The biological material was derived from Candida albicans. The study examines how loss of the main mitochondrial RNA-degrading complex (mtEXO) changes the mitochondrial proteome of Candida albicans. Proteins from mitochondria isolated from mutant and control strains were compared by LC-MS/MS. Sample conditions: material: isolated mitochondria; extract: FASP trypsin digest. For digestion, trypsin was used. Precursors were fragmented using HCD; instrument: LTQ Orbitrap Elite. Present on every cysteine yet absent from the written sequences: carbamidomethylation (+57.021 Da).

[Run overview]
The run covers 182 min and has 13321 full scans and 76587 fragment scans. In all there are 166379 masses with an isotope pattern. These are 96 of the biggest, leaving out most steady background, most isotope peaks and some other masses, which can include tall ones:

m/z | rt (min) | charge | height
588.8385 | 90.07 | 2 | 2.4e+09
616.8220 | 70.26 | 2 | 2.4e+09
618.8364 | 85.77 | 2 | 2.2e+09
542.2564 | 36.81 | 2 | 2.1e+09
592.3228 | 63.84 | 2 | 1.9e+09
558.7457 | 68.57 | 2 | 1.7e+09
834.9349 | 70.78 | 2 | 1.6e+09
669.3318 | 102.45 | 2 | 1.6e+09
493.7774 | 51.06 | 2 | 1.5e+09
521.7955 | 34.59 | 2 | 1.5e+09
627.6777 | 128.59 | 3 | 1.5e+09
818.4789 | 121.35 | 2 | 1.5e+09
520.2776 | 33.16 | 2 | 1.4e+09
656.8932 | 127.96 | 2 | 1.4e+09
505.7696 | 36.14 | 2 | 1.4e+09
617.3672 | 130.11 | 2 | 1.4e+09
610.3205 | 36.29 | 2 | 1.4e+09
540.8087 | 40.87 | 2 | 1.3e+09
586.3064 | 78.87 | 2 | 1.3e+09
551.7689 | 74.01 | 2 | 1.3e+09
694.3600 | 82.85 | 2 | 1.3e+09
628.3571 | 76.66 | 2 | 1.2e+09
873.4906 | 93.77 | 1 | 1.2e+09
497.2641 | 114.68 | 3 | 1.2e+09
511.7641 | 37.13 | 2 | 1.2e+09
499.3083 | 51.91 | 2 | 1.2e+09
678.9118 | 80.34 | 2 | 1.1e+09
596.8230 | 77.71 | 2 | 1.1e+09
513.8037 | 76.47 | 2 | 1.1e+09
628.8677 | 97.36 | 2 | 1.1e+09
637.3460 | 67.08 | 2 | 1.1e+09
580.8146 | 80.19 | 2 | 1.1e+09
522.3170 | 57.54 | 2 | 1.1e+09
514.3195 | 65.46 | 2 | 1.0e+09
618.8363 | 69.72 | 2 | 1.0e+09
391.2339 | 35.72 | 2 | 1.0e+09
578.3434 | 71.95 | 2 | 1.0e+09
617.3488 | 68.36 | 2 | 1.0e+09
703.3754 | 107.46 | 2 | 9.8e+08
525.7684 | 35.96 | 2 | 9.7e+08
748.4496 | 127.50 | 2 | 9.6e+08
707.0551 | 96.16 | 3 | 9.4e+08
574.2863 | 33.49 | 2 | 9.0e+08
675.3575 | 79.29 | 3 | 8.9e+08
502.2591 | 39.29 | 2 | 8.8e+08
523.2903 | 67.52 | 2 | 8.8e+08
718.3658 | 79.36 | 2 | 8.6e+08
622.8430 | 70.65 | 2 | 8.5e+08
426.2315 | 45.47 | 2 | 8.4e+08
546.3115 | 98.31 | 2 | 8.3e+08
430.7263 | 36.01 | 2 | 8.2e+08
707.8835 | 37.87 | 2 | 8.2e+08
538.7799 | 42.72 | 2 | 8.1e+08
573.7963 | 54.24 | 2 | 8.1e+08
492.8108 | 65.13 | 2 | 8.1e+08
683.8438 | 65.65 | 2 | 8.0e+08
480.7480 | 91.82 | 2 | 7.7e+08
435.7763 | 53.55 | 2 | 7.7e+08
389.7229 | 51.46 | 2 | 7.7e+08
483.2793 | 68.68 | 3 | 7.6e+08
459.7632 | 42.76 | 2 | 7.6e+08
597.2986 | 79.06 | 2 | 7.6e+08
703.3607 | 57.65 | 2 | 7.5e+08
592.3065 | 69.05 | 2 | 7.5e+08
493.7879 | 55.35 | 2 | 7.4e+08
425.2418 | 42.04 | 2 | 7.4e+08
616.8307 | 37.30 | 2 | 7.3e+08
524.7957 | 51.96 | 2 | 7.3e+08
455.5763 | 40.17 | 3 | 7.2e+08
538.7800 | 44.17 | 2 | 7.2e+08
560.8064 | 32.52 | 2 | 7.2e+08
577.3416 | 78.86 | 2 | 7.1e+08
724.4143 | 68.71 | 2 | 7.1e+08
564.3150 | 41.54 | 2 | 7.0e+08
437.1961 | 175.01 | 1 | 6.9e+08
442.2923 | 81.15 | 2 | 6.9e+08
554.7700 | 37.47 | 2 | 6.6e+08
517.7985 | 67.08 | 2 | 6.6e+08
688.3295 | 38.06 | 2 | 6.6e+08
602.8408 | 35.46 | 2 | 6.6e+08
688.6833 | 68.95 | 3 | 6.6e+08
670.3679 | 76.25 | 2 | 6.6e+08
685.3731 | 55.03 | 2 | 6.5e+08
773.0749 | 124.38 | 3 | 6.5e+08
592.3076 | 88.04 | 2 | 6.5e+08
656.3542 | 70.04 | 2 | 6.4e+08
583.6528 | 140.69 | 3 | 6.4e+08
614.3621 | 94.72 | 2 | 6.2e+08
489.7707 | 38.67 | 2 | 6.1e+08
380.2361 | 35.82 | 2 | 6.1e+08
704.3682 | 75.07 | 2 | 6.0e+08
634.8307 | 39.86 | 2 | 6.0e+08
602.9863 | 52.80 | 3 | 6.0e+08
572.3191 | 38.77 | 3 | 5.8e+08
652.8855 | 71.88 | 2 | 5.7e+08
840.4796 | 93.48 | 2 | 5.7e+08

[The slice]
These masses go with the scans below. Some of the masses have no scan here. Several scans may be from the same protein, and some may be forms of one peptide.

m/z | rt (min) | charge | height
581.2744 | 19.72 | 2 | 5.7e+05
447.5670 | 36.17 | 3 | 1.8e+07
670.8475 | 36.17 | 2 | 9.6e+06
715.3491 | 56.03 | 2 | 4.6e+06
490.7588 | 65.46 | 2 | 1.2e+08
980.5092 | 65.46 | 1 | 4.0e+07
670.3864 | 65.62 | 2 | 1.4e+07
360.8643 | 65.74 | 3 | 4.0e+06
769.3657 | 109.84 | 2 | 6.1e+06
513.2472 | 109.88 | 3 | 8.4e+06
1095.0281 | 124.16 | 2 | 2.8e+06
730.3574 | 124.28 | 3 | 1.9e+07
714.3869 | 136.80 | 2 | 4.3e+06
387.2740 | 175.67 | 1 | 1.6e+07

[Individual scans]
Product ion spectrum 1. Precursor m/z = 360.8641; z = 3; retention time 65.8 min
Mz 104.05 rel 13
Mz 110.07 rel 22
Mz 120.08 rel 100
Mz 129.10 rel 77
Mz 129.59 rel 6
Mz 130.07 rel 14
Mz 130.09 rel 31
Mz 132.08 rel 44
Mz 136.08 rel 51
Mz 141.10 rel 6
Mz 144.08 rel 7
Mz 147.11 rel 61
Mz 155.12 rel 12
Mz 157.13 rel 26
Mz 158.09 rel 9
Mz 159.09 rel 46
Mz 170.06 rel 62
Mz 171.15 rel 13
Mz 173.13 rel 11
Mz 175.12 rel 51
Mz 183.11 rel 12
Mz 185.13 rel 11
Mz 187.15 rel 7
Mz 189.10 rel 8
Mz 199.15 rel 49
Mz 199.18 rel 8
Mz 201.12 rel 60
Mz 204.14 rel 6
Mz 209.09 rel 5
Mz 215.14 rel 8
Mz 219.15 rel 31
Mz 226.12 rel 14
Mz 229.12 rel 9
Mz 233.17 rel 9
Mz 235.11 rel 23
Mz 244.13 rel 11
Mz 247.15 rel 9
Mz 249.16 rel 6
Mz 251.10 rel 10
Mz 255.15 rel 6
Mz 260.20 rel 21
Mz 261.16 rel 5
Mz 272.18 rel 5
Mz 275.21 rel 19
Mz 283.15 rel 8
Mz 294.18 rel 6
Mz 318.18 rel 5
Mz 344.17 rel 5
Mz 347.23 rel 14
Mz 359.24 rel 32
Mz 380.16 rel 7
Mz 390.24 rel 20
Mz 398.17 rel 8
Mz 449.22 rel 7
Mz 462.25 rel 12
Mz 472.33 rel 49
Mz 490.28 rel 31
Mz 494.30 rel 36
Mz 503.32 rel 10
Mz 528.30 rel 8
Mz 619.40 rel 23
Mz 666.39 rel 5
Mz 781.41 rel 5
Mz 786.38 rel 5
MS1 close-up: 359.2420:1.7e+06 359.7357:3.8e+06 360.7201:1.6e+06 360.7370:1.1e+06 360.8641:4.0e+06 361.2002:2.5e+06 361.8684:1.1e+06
Marked peaks: 129.10 [y1-H2O], 129.59 [y2-NH3(2+)], 130.09 [y1-NH3], 136.08 [immonium Y], 147.11 [y1], 159.09 [immonium W], 272.18 [a2], 275.21 [y2], 390.24 [y3], 503.32 [y4], 666.39 [y5], 781.41 [y6]
Peptide call: WLDYIDKK
Confidence: 0.99

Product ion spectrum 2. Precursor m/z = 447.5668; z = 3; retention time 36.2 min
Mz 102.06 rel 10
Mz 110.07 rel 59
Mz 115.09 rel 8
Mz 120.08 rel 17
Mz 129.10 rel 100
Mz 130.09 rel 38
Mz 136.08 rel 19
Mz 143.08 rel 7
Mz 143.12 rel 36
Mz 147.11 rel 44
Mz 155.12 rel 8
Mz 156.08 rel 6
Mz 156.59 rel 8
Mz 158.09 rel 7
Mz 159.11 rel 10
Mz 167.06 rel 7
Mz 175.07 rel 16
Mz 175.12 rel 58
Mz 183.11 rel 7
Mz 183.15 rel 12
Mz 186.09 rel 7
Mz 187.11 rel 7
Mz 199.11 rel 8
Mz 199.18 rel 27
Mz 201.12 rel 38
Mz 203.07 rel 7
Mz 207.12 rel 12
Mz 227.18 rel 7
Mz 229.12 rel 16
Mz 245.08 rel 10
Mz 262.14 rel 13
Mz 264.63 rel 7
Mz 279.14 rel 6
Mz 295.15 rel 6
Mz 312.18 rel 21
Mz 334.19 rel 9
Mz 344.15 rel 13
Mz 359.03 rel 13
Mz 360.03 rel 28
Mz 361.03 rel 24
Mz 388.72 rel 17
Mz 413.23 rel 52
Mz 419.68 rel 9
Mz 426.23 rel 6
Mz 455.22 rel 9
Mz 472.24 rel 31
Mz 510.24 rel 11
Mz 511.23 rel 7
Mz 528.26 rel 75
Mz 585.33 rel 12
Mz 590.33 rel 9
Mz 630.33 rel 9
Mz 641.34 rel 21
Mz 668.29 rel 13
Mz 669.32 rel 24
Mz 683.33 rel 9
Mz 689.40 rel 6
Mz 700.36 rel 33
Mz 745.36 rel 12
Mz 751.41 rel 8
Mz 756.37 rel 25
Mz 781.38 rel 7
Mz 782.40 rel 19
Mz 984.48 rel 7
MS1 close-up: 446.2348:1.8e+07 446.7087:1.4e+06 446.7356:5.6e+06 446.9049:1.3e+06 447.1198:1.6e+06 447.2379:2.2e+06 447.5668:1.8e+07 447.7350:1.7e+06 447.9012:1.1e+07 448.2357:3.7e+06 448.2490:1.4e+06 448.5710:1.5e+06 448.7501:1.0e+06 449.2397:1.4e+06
Marked peaks: 102.06 [immonium E], 110.07 [immonium H], 156.59 [y2(2+)], 158.09 [y1-NH3], 175.12 [y1], 207.12 [y3(2+)], 264.63 [y4(2+)], 295.15 [y2-NH3], 312.18 [y2], 344.15 [internal VED], 413.23 [y3], 472.24 [b4], 510.24 [y4-H2O], 511.23 [y4-NH3], 528.26 [y4], 585.33 [b5], 641.34 [y5], 683.33 [b6-NH3], 700.36 [b6], 756.37 [y6], 984.48 [y8]
Peptide call: KVEDIDIDTHR
Confidence: 0.99

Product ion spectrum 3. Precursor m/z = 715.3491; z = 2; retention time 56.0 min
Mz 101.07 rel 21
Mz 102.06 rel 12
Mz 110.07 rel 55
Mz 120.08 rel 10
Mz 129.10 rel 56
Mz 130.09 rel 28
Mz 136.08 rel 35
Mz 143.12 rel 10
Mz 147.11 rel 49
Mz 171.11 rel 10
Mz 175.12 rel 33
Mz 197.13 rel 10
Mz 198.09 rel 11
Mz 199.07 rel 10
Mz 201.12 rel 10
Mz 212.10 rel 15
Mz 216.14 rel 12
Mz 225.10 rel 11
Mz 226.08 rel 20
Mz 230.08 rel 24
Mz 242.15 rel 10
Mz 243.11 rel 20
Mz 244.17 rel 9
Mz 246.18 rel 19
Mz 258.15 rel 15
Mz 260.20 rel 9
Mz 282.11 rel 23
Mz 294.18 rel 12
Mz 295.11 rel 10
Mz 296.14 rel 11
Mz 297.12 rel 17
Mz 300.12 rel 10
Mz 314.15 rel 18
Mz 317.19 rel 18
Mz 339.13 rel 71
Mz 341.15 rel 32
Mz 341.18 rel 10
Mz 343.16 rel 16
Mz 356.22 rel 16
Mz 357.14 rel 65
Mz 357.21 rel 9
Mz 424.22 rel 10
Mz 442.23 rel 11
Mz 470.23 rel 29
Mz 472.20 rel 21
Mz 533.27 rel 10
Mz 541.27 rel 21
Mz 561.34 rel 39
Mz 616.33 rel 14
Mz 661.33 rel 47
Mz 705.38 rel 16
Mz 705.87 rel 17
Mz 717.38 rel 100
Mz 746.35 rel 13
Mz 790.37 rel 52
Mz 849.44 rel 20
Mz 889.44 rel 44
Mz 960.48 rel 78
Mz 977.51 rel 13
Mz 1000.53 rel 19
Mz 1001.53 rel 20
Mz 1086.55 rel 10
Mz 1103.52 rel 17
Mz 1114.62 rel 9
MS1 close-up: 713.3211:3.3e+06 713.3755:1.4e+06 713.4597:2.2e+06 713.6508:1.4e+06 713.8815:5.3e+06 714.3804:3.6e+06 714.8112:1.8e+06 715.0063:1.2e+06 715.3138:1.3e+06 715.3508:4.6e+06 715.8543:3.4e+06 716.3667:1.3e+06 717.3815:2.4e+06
Marked peaks: no ion series assigned
Peptide call: unknown

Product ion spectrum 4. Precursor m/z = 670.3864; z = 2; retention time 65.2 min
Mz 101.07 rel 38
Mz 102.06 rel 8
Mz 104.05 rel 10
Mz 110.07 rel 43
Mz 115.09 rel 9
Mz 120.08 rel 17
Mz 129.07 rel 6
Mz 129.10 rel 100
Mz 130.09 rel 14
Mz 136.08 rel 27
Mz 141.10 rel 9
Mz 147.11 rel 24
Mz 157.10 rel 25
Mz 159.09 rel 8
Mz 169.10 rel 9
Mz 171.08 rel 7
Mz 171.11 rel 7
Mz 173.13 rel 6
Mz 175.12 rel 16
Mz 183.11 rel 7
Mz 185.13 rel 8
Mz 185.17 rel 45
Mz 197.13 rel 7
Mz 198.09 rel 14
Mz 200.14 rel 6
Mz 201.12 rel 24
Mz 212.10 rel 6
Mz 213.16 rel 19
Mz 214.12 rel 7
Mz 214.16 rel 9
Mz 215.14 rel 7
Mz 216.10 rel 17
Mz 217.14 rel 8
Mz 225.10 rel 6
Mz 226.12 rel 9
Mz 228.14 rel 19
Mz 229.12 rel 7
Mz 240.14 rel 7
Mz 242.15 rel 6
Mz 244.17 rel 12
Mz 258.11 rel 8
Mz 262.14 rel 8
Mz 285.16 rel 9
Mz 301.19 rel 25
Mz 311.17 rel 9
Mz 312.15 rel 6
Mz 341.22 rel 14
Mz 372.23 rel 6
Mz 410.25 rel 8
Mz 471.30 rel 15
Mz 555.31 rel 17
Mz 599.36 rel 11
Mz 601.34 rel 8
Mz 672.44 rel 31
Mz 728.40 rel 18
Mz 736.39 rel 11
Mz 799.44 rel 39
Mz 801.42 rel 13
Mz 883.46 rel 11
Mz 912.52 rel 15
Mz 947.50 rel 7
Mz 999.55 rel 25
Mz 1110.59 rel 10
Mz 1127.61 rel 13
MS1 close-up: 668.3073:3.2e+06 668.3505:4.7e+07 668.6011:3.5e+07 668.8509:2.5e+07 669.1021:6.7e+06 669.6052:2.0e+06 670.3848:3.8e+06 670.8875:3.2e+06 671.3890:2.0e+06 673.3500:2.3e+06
Marked peaks: 101.07 [immonium Q], 102.06 [immonium E], 129.10 [y1-H2O], 130.09 [y1-NH3], 147.11 [y1], 185.17 [a2], 213.16 [b2], 228.14 [internal GLG], 244.17 [y2], 301.19 [y3], 341.22 [b3], 471.30 [y5], 555.31 [y11-H2O(2+)], 599.36 [y6], 728.40 [y7], 799.44 [y8], 912.52 [y9], 999.55 [y10], 1110.59 [y11-NH3], 1127.61 [y11]
Peptide call: LVQSLAEQGLGPK
Confidence: 0.99

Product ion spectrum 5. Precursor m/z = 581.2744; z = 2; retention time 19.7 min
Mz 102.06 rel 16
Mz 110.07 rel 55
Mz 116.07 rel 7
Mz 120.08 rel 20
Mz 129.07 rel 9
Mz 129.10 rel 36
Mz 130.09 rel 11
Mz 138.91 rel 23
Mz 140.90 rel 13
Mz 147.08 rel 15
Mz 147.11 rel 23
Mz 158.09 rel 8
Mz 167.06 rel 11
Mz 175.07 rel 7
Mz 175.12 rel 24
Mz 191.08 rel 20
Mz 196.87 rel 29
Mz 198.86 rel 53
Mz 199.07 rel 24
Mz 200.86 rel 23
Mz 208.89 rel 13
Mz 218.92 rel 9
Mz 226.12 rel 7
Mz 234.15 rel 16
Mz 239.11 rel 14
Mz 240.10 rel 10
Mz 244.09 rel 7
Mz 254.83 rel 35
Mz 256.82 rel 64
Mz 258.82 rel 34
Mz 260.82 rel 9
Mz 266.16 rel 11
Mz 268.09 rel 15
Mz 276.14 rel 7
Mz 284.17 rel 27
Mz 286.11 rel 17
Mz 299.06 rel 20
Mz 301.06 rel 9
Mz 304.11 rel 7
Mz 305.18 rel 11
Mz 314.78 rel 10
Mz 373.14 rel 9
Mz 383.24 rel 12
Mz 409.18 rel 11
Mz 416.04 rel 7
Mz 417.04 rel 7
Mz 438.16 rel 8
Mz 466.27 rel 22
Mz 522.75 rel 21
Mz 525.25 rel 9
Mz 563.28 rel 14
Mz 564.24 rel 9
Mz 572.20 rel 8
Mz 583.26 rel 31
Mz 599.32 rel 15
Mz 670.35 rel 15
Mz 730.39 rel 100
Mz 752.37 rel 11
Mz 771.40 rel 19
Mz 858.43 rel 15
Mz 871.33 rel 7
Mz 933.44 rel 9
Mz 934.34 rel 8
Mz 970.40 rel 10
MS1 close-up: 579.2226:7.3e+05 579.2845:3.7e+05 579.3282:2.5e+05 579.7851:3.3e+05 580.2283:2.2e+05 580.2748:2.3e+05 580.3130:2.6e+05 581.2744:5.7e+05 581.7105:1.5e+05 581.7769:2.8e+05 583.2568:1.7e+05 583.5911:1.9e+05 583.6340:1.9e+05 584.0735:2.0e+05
Marked peaks: 102.06 [a1], 110.07 [immonium H], 129.10 [y1-H2O], 130.09 [y1-NH3], 147.11 [y1], 199.07 [b2-H2O], 266.16 [y2-H2O], 284.17 [y2], 286.11 [b3-H2O], 304.11 [b3], 373.14 [b4-H2O], 383.24 [y3], 599.32 [y5], 670.35 [y6], 771.40 [y7], 858.43 [y8]
Peptide call: (ac)-SSSSTASEVHK
Confidence: 0.99

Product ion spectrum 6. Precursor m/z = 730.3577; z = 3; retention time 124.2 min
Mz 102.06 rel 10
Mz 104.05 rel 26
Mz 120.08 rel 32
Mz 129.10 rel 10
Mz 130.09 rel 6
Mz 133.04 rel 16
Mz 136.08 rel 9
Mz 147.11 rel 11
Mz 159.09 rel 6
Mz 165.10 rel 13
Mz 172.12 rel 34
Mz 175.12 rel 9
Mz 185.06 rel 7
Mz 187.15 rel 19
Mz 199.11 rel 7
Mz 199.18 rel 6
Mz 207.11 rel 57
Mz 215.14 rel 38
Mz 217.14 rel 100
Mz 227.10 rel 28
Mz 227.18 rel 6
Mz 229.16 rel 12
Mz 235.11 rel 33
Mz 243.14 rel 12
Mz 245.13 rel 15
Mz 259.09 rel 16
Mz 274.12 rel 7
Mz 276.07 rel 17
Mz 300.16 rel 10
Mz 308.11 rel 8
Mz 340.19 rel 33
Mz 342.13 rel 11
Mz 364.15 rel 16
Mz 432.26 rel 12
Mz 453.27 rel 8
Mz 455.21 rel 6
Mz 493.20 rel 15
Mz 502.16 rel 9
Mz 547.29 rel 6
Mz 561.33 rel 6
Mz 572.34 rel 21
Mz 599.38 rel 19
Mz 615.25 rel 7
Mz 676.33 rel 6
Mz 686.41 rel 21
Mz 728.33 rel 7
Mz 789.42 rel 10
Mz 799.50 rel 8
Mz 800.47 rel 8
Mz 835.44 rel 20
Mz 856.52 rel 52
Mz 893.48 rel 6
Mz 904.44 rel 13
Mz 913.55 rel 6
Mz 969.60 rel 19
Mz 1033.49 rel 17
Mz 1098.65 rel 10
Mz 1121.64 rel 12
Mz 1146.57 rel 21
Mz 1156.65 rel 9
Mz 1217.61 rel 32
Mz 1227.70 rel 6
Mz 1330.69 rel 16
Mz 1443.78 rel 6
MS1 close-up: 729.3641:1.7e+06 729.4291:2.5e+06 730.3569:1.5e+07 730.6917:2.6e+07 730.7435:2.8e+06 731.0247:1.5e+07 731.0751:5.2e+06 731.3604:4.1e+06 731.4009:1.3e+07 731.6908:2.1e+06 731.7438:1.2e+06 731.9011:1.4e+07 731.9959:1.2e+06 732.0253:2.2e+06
Marked peaks: 102.06 [immonium E], 104.05 [immonium M], 133.04 [immonium C(cam)], 175.12 [y1], 217.14 [a2], 245.13 [b2], 340.19 [internal PEL], 342.13 [internal DPE], 432.26 [y3], 453.27 [internal PELL], 455.21 [internal DPEL], 502.16 [internal CDPE], 547.29 [y4], 676.33 [y5], 789.42 [y6], 835.44 [y14(2+)], 904.44 [y7], 1033.49 [y8], 1146.57 [y9], 1217.61 [y10], 1330.69 [y11], 1443.78 [y12]
Peptide call: MICDPELLALEDLEDKER
Confidence: 0.99

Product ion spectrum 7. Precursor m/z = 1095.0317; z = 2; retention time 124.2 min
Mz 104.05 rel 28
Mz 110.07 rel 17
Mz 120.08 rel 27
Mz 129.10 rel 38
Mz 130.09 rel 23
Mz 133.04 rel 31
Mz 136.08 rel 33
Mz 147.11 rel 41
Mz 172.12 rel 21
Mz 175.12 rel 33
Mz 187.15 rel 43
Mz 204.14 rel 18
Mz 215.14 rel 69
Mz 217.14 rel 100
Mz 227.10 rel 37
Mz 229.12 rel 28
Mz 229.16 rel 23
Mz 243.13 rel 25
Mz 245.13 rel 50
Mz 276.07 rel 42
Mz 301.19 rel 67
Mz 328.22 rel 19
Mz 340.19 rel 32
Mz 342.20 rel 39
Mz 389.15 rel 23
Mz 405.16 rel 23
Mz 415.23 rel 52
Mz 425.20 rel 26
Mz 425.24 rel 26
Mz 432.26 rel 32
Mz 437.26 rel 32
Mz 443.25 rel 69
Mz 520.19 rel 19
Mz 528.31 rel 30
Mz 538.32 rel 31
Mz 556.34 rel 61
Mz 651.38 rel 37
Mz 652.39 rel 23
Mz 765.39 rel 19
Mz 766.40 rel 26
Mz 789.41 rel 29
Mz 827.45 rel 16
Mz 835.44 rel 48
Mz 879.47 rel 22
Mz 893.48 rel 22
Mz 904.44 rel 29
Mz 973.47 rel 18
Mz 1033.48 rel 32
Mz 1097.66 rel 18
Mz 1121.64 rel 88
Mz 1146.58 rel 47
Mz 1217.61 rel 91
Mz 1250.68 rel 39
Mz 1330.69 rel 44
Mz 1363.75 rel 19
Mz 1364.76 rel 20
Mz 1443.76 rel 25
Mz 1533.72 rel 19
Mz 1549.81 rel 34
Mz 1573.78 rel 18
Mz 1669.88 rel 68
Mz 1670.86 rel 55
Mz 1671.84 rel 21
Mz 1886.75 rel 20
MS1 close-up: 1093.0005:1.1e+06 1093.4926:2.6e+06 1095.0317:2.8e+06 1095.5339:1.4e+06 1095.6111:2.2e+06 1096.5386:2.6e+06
The same neutral mass as scan 6, at another charge and at about the same time. Recurring here: that scan's y6, y7, y8, y9, y10, y11, y12 and y14(2+).
Marked peaks: 104.05 [immonium M], 133.04 [immonium C(cam)], 175.12 [y1], 217.14 [a2], 245.13 [b2], 340.19 [internal PEL], 389.15 [internal ICD], 405.16 [b3], 415.23 [y3-NH3], 432.26 [y3], 520.19 [b4], 789.41 [y6], 835.44 [y14(2+)], 904.44 [y7], 1033.48 [y8], 1146.58 [y9], 1217.61 [y10], 1330.69 [y11], 1443.76 [y12], 1669.88 [y14]
Peptide call: MICDPELLALEDLEDKER
Confidence: 0.99

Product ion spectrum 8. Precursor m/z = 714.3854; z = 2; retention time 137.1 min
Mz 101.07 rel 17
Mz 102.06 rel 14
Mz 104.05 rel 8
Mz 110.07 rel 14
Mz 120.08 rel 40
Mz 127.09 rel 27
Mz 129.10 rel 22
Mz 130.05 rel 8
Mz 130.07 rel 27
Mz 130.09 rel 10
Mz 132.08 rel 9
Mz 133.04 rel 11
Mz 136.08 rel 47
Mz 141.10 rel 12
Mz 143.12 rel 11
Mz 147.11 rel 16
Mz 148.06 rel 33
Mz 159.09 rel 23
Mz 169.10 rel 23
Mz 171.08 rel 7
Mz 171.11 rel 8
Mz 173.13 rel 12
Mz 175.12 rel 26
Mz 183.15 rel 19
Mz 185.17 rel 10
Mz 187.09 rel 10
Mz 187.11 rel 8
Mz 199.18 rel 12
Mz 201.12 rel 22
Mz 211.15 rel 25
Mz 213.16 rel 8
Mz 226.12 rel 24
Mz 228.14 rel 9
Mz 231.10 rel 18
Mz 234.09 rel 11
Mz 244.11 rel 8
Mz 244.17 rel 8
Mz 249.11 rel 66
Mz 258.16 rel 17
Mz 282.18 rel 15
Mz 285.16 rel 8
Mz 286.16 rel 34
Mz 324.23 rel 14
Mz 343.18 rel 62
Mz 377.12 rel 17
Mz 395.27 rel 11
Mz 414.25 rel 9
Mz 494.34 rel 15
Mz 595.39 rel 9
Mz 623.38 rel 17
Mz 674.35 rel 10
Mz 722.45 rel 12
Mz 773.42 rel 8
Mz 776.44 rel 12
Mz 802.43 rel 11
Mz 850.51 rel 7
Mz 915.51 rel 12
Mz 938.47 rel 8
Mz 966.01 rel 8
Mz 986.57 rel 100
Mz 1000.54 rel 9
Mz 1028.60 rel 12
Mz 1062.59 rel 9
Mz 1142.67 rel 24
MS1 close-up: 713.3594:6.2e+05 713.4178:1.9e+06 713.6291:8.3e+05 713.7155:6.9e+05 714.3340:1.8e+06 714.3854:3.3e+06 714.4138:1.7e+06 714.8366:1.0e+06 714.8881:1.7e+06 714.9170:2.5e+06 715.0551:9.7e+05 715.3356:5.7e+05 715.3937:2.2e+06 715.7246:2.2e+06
Marked peaks: 101.07 [immonium Q], 102.06 [immonium E], 130.05 [y1-H2O], 141.10 [a2], 148.06 [y1], 169.10 [b2], 231.10 [y2-H2O], 249.11 [y2], 282.18 [b3], 324.23 [internal PLL], 395.27 [b4], 494.34 [b5], 623.38 [b6], 722.45 [b7], 850.51 [b8], 1062.59 [b10-H2O]
Peptide call: APLLVEVQETVTE
Confidence: 0.99
Looks chimeric with: VWGVPLPIVYER/2 at m/z 714.41, with 175.12 [y1], 286.16 [b2], 343.18 [b3], 776.44 [y6], 986.57 [y8], 1142.67 [y10]

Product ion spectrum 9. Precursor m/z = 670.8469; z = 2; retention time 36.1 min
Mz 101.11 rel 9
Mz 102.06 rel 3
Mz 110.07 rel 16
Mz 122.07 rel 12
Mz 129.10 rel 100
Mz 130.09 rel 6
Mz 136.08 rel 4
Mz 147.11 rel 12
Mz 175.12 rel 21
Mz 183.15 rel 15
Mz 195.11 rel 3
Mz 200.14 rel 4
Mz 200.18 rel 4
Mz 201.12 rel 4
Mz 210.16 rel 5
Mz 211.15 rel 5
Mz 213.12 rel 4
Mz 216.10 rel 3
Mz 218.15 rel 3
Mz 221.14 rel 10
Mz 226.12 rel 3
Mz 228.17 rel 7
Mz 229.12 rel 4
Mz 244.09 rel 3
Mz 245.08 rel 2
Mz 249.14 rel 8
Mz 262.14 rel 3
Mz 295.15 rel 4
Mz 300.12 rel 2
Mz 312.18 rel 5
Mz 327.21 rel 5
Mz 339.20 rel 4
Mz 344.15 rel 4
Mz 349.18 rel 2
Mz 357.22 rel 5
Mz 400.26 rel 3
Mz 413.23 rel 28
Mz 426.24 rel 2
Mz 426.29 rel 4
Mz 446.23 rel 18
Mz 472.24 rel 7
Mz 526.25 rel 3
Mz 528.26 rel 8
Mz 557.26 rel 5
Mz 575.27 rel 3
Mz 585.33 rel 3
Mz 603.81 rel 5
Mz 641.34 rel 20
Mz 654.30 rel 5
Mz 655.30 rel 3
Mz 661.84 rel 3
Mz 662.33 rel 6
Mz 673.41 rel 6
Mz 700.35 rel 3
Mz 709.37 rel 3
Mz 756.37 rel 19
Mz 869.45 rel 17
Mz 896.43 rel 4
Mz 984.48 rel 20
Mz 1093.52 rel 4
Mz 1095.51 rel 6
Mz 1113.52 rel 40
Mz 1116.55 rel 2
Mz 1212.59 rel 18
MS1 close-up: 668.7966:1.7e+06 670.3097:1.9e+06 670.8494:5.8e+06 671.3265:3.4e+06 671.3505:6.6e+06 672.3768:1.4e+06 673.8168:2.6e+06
Same neutral mass as scan 2, at another charge and at about the same time. The peaks in common include that scan's b6, y1, y2, y3, y4, y5, y6 and y8.
Marked peaks: 101.11 [a1], 102.06 [immonium E], 110.07 [immonium H], 175.12 [y1], 200.18 [a2], 201.12 [internal VE-CO], 210.16 [b2-H2O], 211.15 [b2-NH3], 228.17 [b2], 229.12 [internal VE], 245.08 [internal ED], 295.15 [y2-NH3], 312.18 [y2], 339.20 [b3-H2O], 344.15 [internal VED], 357.22 [b3], 413.23 [y3], 472.24 [b4], 528.26 [y4], 557.26 [y9(2+)], 575.27 [b10-NH3(2+)], 585.33 [b5], 641.34 [y5], 661.84 [p-H2O(2+)], 662.33 [p-NH3(2+)], 700.35 [b6], 756.37 [y6], 869.45 [y7], 984.48 [y8], 1095.51 [y9-H2O], 1113.52 [y9], 1212.59 [y10]
Peptide call: KVEDIDIDTHR
Confidence: 0.99

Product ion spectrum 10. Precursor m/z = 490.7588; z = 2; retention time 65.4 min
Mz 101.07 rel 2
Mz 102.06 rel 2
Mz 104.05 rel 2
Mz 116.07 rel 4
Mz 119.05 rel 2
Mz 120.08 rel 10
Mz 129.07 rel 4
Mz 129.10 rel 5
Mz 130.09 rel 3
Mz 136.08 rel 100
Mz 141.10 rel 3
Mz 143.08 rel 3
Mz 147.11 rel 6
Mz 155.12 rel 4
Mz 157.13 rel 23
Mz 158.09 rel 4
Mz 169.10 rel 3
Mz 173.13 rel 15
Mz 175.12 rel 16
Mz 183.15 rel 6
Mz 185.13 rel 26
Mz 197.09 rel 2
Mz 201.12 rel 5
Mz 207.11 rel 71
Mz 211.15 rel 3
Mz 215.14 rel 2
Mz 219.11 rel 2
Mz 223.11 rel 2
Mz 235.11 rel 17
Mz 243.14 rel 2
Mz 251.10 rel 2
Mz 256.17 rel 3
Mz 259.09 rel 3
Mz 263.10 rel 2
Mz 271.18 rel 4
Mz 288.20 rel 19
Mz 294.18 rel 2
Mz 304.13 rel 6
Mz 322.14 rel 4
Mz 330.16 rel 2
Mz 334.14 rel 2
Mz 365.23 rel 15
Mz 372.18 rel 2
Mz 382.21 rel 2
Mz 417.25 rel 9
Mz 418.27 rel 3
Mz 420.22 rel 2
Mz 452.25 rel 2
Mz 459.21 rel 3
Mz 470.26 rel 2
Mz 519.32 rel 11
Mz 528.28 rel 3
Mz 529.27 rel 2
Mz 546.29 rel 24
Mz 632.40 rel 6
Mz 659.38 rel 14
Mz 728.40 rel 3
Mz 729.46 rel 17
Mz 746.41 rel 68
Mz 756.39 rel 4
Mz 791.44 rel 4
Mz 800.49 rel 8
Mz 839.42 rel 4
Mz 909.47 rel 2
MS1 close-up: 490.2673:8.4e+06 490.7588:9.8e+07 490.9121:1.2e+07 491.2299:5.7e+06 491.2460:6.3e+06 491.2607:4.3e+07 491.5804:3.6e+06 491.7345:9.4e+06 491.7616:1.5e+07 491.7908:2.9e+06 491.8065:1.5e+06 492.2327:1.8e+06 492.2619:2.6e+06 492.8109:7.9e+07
Marked peaks: 102.06 [immonium E], 136.08 [immonium Y], 158.09 [y1-NH3], 173.13 [internal SI-CO], 175.12 [y1], 201.12 [internal SI], 207.11 [a2], 215.14 [internal IE-CO], 223.11 [internal YS-CO], 235.11 [b2], 243.14 [internal IE], 251.10 [internal YS], 259.09 [internal EE], 271.18 [y2-NH3], 288.20 [y2], 304.13 [b3-H2O], 322.14 [b3], 372.18 [internal IEE], 417.25 [y3], 459.21 [internal SIEE], 528.28 [y4-H2O], 529.27 [y4-NH3], 546.29 [y4], 659.38 [y5], 728.40 [y6-H2O], 746.41 [y6], 909.47 [y7]
Peptide call: AYSIEELR
Confidence: 0.99

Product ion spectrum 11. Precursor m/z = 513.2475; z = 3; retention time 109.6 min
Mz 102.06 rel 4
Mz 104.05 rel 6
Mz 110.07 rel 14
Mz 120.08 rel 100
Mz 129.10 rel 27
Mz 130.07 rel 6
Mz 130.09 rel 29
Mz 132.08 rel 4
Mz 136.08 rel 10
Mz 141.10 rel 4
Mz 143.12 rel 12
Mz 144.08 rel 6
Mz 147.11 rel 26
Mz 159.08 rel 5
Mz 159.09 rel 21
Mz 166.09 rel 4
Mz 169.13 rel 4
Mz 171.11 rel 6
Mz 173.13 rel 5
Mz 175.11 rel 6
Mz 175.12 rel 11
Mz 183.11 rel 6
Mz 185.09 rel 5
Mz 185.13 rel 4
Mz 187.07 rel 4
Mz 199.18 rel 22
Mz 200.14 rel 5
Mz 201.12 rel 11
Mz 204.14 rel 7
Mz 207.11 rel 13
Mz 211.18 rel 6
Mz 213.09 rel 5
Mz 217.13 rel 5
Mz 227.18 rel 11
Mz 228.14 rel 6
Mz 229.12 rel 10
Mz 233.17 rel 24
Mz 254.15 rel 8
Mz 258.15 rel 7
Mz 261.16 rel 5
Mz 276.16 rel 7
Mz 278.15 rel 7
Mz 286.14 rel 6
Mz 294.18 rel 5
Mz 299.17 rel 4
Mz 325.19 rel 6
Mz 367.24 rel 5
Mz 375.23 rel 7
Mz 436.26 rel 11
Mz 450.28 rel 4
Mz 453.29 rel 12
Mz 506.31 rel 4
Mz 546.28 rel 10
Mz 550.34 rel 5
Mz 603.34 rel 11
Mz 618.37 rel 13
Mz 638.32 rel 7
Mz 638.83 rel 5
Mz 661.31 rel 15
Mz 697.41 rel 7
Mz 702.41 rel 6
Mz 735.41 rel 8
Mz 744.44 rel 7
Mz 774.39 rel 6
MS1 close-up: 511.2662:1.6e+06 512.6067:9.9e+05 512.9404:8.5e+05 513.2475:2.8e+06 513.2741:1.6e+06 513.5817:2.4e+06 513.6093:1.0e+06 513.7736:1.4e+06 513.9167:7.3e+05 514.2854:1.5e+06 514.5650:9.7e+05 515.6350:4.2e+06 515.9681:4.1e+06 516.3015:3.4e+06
Marked peaks: 110.07 [immonium H], 120.08 [immonium F], 159.09 [immonium W], 175.11 [a2], 175.12 [y1], 185.09 [b2-H2O], 546.28 [y4], 661.31 [y5], 774.39 [y6]
Peptide call: TTWNNFIDSFHR
Confidence: 0.90

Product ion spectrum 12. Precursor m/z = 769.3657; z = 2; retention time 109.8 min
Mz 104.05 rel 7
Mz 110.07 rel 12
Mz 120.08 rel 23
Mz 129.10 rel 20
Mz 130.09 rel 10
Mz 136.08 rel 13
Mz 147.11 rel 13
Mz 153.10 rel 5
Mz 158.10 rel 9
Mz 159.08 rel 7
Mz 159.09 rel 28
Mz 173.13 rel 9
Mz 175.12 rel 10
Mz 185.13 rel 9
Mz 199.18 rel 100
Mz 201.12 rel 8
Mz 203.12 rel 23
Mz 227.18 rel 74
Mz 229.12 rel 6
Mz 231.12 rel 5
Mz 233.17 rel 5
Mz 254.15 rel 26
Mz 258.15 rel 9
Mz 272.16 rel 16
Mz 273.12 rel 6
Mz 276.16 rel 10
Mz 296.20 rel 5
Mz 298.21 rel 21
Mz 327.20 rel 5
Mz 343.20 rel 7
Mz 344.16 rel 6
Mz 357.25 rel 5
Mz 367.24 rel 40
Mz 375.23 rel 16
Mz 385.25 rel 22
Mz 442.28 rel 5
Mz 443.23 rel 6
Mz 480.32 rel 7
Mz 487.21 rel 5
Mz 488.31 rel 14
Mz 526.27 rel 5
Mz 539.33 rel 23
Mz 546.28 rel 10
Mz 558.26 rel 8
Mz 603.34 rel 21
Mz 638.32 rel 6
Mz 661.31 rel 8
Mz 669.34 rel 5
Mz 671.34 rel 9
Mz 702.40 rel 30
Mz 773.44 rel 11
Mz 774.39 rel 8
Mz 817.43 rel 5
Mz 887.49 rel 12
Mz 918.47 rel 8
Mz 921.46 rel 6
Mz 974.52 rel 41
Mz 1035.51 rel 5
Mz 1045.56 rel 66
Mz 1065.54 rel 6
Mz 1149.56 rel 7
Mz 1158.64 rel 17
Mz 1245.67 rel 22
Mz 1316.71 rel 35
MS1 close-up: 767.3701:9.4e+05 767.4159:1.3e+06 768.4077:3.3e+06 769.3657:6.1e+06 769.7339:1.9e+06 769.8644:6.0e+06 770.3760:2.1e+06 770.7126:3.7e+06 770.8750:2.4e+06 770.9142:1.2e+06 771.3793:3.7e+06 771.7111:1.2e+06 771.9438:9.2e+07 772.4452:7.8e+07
The same neutral mass as scan 11, at another charge and at about the same time. Recurring here: that scan's y1, y4, y5 and y6.
Marked peaks: 110.07 [immonium H], 120.08 [immonium F], 159.09 [immonium W], 175.12 [y1], 546.28 [y4], 661.31 [y5], 774.39 [y6], 921.46 [y7], 1035.51 [y8], 1149.56 [y9]
Peptide call: TTWNNFIDSFHR
Confidence: 0.90

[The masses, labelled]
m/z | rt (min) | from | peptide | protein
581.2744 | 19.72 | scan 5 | (ac)-SSSSTASEVHK | GNP2
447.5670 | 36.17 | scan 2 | KVEDIDIDTHR | GNP2
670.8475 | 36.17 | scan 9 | KVEDIDIDTHR | GNP2
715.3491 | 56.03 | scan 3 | unknown | -
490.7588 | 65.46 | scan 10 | AYSIEELR | Uncharacterized protein (A0A1D8PF63)
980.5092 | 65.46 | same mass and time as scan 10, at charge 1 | AYSIEELR | Uncharacterized protein (A0A1D8PF63)
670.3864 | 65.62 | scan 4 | LVQSLAEQGLGPK | GNP2
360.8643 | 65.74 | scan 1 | WLDYIDKK | GNP2
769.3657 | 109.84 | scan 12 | TTWNNFIDSFHR | GNP2
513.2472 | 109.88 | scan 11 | TTWNNFIDSFHR | GNP2
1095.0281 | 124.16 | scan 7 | MICDPELLALEDLEDKER | GNP2
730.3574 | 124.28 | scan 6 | MICDPELLALEDLEDKER | GNP2
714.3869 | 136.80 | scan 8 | APLLVEVQETVTE | Uncharacterized protein (A0A1D8PF63)
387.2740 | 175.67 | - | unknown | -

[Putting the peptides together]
- Scans 1, 2, 4, 5, 6, 7, 9, 11 and 12: 6 peptides of Amino acid permease/ SLC12A domain-containing protein (GNP2, A0A1D8PU37). These scans cover residues 2-12, 37-48, 366-386 and 527-555 of its 571 residues.
- Scans 8 and 10: 2 peptides of Uncharacterized protein (CAALFM_C111670WA, A0A1D8PF63). These scans cover residues 2-9 and 253-265 of its 265 residues.